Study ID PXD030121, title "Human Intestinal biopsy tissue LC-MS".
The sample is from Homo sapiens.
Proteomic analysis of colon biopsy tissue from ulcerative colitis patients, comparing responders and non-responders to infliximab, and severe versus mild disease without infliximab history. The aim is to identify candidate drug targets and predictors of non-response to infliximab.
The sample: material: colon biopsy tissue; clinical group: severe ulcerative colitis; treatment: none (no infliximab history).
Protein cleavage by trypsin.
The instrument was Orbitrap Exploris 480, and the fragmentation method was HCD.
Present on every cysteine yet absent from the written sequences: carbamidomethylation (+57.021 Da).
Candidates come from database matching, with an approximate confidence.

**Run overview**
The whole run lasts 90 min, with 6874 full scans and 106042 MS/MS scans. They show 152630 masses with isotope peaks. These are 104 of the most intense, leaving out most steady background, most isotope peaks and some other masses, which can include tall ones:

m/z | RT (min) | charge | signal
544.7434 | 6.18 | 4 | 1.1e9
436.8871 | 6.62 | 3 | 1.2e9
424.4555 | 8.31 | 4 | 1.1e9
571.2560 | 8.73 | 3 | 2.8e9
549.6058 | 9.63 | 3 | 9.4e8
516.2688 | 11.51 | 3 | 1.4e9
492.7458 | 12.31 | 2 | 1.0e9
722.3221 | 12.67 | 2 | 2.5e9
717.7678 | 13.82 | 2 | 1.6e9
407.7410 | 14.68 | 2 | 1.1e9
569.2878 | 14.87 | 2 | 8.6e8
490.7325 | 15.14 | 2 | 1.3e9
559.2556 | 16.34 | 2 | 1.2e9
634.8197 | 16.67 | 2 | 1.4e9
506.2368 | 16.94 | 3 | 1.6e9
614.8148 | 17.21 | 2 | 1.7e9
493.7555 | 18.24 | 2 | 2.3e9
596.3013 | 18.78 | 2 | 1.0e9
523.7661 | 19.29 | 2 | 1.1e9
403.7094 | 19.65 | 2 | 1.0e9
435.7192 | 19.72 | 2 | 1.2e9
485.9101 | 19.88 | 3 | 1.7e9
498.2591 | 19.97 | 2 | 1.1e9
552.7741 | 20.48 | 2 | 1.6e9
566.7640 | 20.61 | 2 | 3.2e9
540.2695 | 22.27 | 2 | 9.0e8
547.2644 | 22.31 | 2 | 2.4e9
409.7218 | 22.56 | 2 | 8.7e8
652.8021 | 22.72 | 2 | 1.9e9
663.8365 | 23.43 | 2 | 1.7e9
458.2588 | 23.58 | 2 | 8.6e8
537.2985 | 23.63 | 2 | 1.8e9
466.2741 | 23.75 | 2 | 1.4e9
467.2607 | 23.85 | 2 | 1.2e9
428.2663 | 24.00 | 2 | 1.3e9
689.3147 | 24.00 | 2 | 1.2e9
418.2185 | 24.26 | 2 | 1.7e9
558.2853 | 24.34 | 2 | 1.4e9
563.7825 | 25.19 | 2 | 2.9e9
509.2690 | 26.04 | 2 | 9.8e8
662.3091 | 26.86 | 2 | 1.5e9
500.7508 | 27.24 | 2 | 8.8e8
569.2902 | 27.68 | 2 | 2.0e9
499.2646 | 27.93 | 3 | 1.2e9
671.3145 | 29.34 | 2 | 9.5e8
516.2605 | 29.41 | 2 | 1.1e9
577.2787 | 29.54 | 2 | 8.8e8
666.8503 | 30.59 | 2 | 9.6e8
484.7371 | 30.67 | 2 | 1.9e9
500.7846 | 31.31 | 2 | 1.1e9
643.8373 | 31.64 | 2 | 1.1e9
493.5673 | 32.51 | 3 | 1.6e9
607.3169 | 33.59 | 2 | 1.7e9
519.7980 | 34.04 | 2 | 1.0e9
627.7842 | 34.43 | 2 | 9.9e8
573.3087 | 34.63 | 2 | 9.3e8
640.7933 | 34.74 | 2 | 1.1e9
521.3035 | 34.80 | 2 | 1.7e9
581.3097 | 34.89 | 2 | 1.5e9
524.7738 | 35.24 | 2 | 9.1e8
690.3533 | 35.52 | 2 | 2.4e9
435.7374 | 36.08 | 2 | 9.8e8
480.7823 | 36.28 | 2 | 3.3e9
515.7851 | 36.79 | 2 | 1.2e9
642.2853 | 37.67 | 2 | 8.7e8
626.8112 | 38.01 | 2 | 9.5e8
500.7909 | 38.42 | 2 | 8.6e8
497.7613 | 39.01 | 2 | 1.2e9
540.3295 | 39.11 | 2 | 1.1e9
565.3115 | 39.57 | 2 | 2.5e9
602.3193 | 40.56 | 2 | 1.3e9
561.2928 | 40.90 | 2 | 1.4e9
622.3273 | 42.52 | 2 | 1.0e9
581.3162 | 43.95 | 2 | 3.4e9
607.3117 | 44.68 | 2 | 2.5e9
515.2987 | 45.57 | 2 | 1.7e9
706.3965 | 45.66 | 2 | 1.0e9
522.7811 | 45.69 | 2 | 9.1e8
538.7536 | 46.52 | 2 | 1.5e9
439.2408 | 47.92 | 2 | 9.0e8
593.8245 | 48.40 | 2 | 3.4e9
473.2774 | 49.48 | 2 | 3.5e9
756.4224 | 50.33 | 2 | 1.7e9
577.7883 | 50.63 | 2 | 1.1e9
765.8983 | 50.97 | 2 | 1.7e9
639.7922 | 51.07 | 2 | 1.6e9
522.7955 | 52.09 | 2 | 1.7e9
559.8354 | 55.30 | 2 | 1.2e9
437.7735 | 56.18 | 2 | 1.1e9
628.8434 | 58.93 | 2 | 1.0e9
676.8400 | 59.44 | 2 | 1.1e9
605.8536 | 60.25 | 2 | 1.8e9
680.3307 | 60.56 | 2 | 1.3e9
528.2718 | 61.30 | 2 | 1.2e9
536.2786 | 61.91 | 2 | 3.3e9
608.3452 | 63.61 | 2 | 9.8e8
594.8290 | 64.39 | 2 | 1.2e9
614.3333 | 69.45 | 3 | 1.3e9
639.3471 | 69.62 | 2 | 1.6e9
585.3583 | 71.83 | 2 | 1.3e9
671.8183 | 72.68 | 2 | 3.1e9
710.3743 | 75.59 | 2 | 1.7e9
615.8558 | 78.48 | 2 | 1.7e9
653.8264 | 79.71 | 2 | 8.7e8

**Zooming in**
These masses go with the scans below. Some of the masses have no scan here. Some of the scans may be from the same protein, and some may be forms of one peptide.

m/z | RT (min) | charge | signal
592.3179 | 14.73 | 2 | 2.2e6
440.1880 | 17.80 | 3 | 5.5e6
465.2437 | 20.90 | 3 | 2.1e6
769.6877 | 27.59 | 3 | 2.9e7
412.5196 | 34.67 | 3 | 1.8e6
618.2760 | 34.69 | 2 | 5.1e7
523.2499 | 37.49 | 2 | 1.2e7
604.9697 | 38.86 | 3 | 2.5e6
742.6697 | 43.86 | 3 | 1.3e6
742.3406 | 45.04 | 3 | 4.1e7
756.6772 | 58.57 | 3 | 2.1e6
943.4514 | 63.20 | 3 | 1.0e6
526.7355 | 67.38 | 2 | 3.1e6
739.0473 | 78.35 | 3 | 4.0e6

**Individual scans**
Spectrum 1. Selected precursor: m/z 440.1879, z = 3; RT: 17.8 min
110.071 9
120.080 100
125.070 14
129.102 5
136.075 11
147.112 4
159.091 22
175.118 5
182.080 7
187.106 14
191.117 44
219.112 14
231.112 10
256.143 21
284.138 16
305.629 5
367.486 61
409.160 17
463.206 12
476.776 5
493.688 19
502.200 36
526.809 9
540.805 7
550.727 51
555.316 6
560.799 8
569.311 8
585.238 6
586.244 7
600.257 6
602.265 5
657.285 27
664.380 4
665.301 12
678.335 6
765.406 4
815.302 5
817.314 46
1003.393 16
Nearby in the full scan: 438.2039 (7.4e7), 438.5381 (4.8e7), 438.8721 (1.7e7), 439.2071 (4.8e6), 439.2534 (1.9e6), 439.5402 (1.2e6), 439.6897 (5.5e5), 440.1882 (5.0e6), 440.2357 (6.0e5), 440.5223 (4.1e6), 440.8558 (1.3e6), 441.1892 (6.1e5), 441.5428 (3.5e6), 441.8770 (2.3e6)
Likeliest peptide: FAPWCGHCQR
Posterior probability: 99%
Peak identities: 175.12 -> y1+, 463.21 -> y3+, 657.29 -> y5+, 817.31 -> y6+, 409.16 -> y6++, 1003.39 -> y7+, 502.20 -> y7++, 550.73 -> y8++, 367.49 -> y8+++, 586.24 -> y9++, 219.11 -> b2+, 493.69 -> y7-NH3++, 191.12 -> a2+, 256.14 -> internal PW-CO, 284.14 -> internal PW, 110.07 -> immonium H, 120.08 -> immonium F, 159.09 -> immonium W

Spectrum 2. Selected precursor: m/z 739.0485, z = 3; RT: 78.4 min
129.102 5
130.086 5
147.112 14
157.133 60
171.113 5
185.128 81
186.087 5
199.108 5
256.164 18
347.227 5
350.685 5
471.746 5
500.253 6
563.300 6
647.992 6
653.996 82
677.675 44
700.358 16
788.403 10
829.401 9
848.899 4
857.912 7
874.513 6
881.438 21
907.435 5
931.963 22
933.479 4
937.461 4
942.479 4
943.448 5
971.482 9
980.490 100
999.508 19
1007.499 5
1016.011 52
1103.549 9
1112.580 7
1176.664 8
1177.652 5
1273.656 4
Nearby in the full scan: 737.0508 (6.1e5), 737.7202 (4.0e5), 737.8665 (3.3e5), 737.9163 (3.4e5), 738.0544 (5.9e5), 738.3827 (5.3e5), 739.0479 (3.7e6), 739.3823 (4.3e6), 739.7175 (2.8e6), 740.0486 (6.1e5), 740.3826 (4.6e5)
Likeliest peptide: ALAPTWEQLALGLEHSETVK, carrying a sodium ion in place of a proton (+21.982 Da) at an undetermined site
Posterior probability: 90%
Peak identities: 147.11 -> y1+, 347.23 -> y3+, 563.30 -> y5+, 700.36 -> y6+, 350.69 -> y6++, 829.40 -> y7+, 942.48 -> y8+, 471.75 -> y8++, 999.51 -> y9+, 500.25 -> y9++, 1112.58 -> y10+, 788.40 -> y14++, 881.44 -> y15++, 931.96 -> y16++, 980.49 -> y17++, 654.00 -> y17+++, 1016.01 -> y18++, 677.68 -> y18+++, 185.13 -> b2+, 256.16 -> b3+, 1103.55 -> b10+, 1273.66 -> b12+, 129.10 -> y1-H2O+, 130.09 -> y1-NH3+, 971.48 -> y17-H2O++, 1007.50 -> y18-NH3++, 157.13 -> a2+, 171.11 -> internal LG, 199.11 -> internal PT

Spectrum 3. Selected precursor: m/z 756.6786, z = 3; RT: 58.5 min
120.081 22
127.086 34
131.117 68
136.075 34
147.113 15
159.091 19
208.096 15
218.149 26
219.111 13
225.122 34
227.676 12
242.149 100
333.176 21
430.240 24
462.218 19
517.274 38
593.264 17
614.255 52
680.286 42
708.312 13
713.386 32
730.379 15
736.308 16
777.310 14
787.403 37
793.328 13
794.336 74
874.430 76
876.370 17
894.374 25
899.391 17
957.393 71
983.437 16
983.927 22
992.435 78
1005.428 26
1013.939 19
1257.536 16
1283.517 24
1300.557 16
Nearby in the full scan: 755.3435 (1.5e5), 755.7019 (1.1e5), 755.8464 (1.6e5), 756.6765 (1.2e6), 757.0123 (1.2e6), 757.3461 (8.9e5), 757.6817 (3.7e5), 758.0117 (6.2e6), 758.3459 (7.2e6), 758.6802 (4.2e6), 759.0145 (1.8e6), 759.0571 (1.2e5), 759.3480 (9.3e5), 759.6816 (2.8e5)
Likeliest peptide: LQPTWNDLGDK[Carbamyl]YNSMEDAK
Posterior probability: 85%
Peak identities: 147.11 -> y1+, 218.15 -> y2+, 333.18 -> y3+, 462.22 -> y4+, 593.26 -> y5+, 680.29 -> y6+, 794.34 -> y7+, 957.39 -> y8+, 1300.56 -> y11+, 1013.94 -> y17++, 242.15 -> b2+, 777.31 -> y7-NH3+, 1283.52 -> y11-NH3+, 1005.43 -> y17-NH3++, 225.12 -> b2-NH3+, 614.26 -> internal PTWND, 136.08 -> immonium Y, 159.09 -> immonium W

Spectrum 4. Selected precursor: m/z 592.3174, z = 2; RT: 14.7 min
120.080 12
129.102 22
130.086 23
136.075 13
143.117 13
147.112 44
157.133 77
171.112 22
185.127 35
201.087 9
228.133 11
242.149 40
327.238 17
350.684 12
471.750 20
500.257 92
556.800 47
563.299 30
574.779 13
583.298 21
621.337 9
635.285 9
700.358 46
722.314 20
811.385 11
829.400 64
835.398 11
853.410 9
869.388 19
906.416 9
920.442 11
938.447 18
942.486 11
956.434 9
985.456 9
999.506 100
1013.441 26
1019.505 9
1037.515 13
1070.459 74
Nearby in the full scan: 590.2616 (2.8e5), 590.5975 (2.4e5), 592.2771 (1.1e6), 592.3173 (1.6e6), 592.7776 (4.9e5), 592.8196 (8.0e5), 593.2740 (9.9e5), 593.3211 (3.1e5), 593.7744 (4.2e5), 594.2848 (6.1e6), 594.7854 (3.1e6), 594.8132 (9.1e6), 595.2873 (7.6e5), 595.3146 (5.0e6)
Relative to scan 2, the neutral mass is about 1031.50 Da lighter. Shared peaks include that scan's y5+, y6+, y6++, y7+, y8+, y8++, y9+ and y9++. Moved by the same mass: scan 2's b12+ to 242.15 (b3+ here).
Likeliest peptide: ALGLEHSETVK
Posterior probability: 99%
Peak identities: 147.11 -> y1+, 563.30 -> y5+, 700.36 -> y6+, 350.68 -> y6++, 829.40 -> y7+, 942.49 -> y8+, 471.75 -> y8++, 999.51 -> y9+, 500.26 -> y9++, 556.80 -> y10++, 185.13 -> b2+, 242.15 -> b3+, 621.34 -> b6+, 938.45 -> b9+, 1037.52 -> b10+, 129.10 -> y1-H2O+, 130.09 -> y1-NH3+, 811.39 -> y7-H2O+, 920.44 -> b9-H2O+, 1019.51 -> b10-H2O+, 157.13 -> a2+, 143.12 -> internal LG-CO, 171.11 -> internal LG

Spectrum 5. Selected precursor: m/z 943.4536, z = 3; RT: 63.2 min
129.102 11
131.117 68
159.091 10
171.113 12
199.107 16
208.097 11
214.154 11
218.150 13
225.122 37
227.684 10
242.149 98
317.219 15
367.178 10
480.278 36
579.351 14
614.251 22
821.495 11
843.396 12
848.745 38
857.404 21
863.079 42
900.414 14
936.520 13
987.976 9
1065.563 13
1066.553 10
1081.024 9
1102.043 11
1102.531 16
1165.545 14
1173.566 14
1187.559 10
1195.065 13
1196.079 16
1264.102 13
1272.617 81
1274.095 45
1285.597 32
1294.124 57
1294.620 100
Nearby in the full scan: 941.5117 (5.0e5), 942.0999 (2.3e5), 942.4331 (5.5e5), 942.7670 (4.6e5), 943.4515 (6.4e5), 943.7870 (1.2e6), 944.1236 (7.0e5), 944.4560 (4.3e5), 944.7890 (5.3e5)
Likeliest peptide: LQPTWNDLGDKYNSMEDAK[Carbamyl]VYVAK
Posterior probability: 35%
Peak identities: 218.15 -> y2+, 317.22 -> y3+, 480.28 -> y4+, 579.35 -> y5+, 821.50 -> y7+, 936.52 -> y8+, 1065.56 -> y9+, 1195.07 -> y20++, 1294.12 -> y22++, 863.08 -> y22+++, 242.15 -> b2+, 129.10 -> y1-H2O+, 1285.60 -> y22-NH3++, 225.12 -> b2-NH3+, 214.15 -> a2+, 159.09 -> immonium W, 1294.62 -> y22++ isotope

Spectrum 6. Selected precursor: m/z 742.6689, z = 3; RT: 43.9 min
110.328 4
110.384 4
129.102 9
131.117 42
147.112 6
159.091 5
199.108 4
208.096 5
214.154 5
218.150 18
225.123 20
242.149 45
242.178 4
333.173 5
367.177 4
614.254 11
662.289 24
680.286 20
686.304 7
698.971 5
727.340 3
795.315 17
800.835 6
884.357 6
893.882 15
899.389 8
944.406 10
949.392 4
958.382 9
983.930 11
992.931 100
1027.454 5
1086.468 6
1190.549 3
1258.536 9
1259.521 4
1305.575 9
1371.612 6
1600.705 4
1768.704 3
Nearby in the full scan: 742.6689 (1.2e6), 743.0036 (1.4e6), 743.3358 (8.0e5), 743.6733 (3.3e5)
Relative to scan 3, the neutral mass is about 42.03 Da lighter. Shared peaks include that scan's b2+, y1+, y2+, y3+ and y6+. Shifted by that mass, divided by the ion's charge: scan 3's y11+ to 1258.54, y17++ to 992.93.
Likeliest peptide: LQPTWNDLGDKYN[Deamidated]SMEDAK
Posterior probability: 99%
Peak identities: 147.11 -> y1+, 218.15 -> y2+, 333.17 -> y3+, 680.29 -> y6+, 795.32 -> y7+, 958.38 -> y8+, 1086.47 -> y9+, 1258.54 -> y11+, 1371.61 -> y12+, 686.30 -> y12++, 1600.71 -> y14+, 800.84 -> y14++, 893.88 -> y15++, 944.41 -> y16++, 992.93 -> y17++, 242.15 -> b2+, 129.10 -> y1-H2O+, 662.29 -> y6-H2O+, 983.93 -> y17-H2O++, 225.12 -> b2-NH3+, 214.15 -> a2+, 199.11 -> internal PT, 614.25 -> internal PTWND, 727.34 -> internal PTWNDL, 159.09 -> immonium W

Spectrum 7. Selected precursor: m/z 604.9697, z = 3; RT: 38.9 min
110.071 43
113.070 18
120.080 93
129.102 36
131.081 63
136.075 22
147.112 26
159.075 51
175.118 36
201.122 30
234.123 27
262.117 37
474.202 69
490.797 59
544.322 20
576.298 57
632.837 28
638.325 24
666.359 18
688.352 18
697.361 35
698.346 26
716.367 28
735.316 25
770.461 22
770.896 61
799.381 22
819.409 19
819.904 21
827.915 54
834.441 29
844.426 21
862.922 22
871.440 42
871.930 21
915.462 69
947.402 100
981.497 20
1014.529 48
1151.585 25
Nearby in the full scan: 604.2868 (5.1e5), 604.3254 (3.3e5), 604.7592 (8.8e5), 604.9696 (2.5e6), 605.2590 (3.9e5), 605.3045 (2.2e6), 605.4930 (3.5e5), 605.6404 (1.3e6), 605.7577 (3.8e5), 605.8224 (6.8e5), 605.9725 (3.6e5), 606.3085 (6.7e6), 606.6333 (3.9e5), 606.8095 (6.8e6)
Likeliest peptide: ASNFELHVAQGDHFIK
Posterior probability: 99%
Peak identities: 147.11 -> y1+, 544.32 -> y4+, 716.37 -> y6+, 844.43 -> y7+, 915.46 -> y8+, 1014.53 -> y9+, 1151.59 -> y10+, 576.30 -> y10++, 632.84 -> y11++, 697.36 -> y12++, 770.90 -> y13++, 827.92 -> y14++, 871.44 -> y15++, 159.08 -> b2+, 129.10 -> y1-H2O+, 688.35 -> y12-H2O++, 819.41 -> y14-NH3++, 862.92 -> y15-NH3++, 131.08 -> a2+, 234.12 -> internal NF-CO, 262.12 -> internal NF, 110.07 -> immonium H, 120.08 -> immonium F, 819.90 -> y14-NH3++ isotope

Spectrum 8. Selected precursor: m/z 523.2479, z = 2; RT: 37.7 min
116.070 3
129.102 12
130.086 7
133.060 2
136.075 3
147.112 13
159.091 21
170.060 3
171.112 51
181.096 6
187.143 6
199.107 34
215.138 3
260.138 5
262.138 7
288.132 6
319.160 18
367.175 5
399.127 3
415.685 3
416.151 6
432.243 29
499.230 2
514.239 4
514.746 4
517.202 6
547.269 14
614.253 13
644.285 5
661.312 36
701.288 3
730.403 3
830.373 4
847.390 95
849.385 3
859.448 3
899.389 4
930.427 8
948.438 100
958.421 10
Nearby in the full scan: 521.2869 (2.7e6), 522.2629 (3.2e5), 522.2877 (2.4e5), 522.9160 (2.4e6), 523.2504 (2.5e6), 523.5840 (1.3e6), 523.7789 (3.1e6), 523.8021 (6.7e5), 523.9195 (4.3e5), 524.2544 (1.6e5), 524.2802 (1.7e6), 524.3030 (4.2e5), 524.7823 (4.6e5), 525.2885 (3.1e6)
Likeliest peptide: PTWNDLGDK
Posterior probability: 99%
Peak identities: 147.11 -> y1+, 262.14 -> y2+, 319.16 -> y3+, 432.24 -> y4+, 547.27 -> y5+, 661.31 -> y6+, 847.39 -> y7+, 948.44 -> y8+, 199.11 -> b2+, 499.23 -> b4+, 614.25 -> b5+, 899.39 -> b8+, 129.10 -> y1-H2O+, 130.09 -> y1-NH3+, 644.29 -> y6-NH3+, 415.69 -> y7-NH3++, 930.43 -> y8-H2O+, 181.10 -> b2-H2O+, 367.18 -> b3-H2O+, 171.11 -> a2+, 514.24 -> precursor-H2O++, 260.14 -> internal TW-CO, 288.13 -> internal TW, 416.15 -> internal WND, 517.20 -> internal TWND, 159.09 -> immonium W, 514.75 -> precursor-H2O++ isotope

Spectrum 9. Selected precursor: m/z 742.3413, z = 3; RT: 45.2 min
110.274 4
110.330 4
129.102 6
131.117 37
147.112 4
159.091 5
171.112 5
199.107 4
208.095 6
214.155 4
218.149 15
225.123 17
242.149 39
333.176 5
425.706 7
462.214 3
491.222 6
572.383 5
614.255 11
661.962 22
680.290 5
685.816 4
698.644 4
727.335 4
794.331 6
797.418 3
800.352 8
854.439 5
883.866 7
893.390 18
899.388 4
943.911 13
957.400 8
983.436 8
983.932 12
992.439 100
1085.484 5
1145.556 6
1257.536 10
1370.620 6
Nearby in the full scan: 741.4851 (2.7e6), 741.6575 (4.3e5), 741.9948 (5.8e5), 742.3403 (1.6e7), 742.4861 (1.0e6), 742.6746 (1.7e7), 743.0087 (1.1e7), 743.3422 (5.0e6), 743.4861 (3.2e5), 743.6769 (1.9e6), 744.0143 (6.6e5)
Compared with scan 6, the neutral mass is about 0.98 Da lighter. The peaks in common include that scan's b2+, y1+, y2+, y3+ and y6+. Moved by the same mass: scan 6's y7+ to 794.33, y8+ to 957.40, y9+ to 1085.48, y11+ to 1257.54, y12+ to 1370.62.
Likeliest peptide: LQPTWNDLGDKYNSMEDAK
Posterior probability: 99%
Peak identities: 147.11 -> y1+, 218.15 -> y2+, 333.18 -> y3+, 462.21 -> y4+, 680.29 -> y6+, 794.33 -> y7+, 957.40 -> y8+, 1085.48 -> y9+, 1257.54 -> y11+, 1370.62 -> y12+, 685.82 -> y12++, 800.35 -> y14++, 893.39 -> y15++, 943.91 -> y16++, 992.44 -> y17++, 661.96 -> y17+++, 242.15 -> b2+, 129.10 -> y1-H2O+, 983.44 -> y17-H2O++, 983.93 -> y17-NH3++, 225.12 -> b2-NH3+, 214.16 -> a2+, 171.11 -> internal LG, 199.11 -> internal PT, 614.26 -> internal PTWND, 727.34 -> internal PTWNDL, 159.09 -> immonium W

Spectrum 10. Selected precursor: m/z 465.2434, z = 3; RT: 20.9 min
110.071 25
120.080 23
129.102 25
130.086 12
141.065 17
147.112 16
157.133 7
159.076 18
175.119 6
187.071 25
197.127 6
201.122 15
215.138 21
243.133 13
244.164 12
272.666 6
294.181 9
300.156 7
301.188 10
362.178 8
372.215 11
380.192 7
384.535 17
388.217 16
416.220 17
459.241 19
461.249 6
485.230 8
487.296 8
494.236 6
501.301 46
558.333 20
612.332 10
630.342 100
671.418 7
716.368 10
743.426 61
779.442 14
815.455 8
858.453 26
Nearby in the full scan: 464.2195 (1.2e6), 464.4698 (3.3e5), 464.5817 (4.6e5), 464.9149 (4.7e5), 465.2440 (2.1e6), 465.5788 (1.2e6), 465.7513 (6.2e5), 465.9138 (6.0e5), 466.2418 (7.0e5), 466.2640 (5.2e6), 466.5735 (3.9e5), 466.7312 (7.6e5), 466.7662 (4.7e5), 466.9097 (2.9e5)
Likeliest peptide: ELHVAQGDHFIK
Posterior probability: 98%
Peak identities: 147.11 -> y1+, 272.67 -> y4++, 716.37 -> y6+, 384.54 -> y10+++, 243.13 -> b2+, 380.19 -> b3+, 494.24 -> b9++, 129.10 -> y1-H2O+, 130.09 -> y1-NH3+, 362.18 -> b3-H2O+, 461.25 -> b4-H2O+, 485.23 -> b9-H2O++, 215.14 -> a2+, 459.24 -> precursor-H2O+++, 110.07 -> immonium H, 120.08 -> immonium F

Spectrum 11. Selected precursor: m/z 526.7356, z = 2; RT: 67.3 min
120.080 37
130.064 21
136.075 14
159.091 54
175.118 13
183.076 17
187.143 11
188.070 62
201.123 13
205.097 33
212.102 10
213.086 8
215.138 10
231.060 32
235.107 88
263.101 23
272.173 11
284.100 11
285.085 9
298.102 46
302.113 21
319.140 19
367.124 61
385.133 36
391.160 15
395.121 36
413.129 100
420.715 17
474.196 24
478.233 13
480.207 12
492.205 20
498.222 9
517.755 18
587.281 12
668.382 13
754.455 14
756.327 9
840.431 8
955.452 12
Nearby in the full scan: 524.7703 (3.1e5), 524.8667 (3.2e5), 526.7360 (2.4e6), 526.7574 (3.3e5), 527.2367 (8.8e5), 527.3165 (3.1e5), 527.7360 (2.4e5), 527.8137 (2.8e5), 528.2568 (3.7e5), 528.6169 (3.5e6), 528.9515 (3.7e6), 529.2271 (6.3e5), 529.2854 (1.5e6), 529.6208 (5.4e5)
Likeliest peptide: DFQTLENW
Posterior probability: 99%
Peak identities: 205.10 -> y1+, 319.14 -> y2+, 263.10 -> b2+, 391.16 -> b3+, 492.21 -> b4+, 302.11 -> y2-NH3+, 474.20 -> b4-H2O+, 587.28 -> b5-H2O+, 235.11 -> a2+, 120.08 -> immonium F, 159.09 -> immonium W

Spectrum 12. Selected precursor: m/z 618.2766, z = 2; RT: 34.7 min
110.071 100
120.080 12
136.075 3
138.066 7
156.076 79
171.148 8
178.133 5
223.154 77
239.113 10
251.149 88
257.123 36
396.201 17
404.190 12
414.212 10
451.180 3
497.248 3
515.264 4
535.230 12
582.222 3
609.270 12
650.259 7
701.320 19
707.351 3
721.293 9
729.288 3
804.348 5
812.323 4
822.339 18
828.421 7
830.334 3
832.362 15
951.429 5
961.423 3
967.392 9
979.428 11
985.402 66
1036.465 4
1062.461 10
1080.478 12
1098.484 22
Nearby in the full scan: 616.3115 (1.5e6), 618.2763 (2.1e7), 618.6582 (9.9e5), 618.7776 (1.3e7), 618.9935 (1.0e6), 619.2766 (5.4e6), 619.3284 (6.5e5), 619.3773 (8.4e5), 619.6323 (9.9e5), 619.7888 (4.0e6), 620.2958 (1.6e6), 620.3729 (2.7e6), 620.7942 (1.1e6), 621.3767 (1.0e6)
Likeliest peptide: HLYTADMFTH
Posterior probability: 99%
Peak identities: 156.08 -> y1+, 257.12 -> y2+, 404.19 -> y3+, 535.23 -> y4+, 650.26 -> y5+, 721.29 -> y6+, 822.34 -> y7+, 985.40 -> y8+, 1098.48 -> y9+, 251.15 -> b2+, 414.21 -> b3+, 515.26 -> b4+, 701.32 -> b6+, 832.36 -> b7+, 979.43 -> b8+, 1080.48 -> b9+, 138.07 -> y1-H2O+, 239.11 -> y2-H2O+, 967.39 -> y8-H2O+, 396.20 -> b3-H2O+, 497.25 -> b4-H2O+, 961.42 -> b8-H2O+, 1062.46 -> b9-H2O+, 223.15 -> a2+, 951.43 -> a8+, 609.27 -> precursor-H2O++, 451.18 -> internal YTAD, 110.07 -> immonium H, 120.08 -> immonium F, 136.08 -> immonium Y

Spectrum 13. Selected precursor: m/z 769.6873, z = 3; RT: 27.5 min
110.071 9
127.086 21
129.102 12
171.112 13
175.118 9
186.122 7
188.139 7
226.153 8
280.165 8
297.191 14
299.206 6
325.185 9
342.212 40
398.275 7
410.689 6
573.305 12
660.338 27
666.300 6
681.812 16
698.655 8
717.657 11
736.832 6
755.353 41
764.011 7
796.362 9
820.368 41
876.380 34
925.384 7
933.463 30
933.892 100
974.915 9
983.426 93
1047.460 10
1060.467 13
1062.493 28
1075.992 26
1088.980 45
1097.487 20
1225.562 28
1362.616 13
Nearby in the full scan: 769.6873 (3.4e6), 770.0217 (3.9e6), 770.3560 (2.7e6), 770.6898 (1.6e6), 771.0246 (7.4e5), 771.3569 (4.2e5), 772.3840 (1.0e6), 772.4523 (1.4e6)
Likeliest peptide: IGK[Carbamyl]VDCTQHYELCSGNQVR
Posterior probability: 90%
Peak identities: 175.12 -> y1+, 573.31 -> y5+, 660.34 -> y6+, 820.37 -> y7+, 410.69 -> y7++, 1062.49 -> y9+, 1225.56 -> y10+, 1362.62 -> y11+, 681.81 -> y11++, 796.36 -> y13++, 876.38 -> y14++, 933.89 -> y15++, 983.43 -> y16++, 1097.49 -> y18++, 171.11 -> b2+, 342.21 -> b3+, 736.83 -> y12-H2O++, 925.38 -> y15-NH3++, 974.92 -> y16-NH3++, 1060.47 -> y17-NH3++, 1088.98 -> y18-NH3++, 325.19 -> b3-NH3+, 764.01 -> precursor-NH3+++, 110.07 -> immonium H

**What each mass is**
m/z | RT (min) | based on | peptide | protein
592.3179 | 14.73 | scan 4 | ALGLEHSETVK | TXNDC5
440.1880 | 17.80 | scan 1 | FAPWCGHCQR | TXNDC5
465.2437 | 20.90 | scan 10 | ELHVAQGDHFIK | TXNDC5
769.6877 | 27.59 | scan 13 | IGK[Carbamyl]VDCTQHYELCSGNQVR | TXNDC5
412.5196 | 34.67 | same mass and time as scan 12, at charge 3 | HLYTADMFTH | TXNDC5
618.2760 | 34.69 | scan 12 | HLYTADMFTH | TXNDC5
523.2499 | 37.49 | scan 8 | PTWNDLGDK | TXNDC5
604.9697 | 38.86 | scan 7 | ASNFELHVAQGDHFIK | TXNDC5
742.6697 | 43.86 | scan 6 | LQPTWNDLGDKYN[Deamidated]SMEDAK | TXNDC5
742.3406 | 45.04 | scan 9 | LQPTWNDLGDKYNSMEDAK | TXNDC5
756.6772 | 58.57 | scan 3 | LQPTWNDLGDK[Carbamyl]YNSMEDAK | TXNDC5
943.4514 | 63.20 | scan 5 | LQPTWNDLGDKYNSMEDAK[Carbamyl]VYVAK (only a guess) | TXNDC5, if the peptide is right
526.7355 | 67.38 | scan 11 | DFQTLENW | TXNDC5
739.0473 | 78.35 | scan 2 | ALAPTWEQLALGLEHSETVK plus a sodium ion in place of a proton (+21.982 Da), site not determined | TXNDC5

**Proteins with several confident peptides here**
- Scans 1, 2, 3, 4, 6, 7, 8, 9, 10, 11, 12 and 13: 10 peptides of Thioredoxin domain-containing protein 5 (TXNDC5, Q8NBS9). These scans cover residues 64-73, 85-113, 156-163, 196-211 and 222-260 of its 432 residues. Scan 5 may belong here too.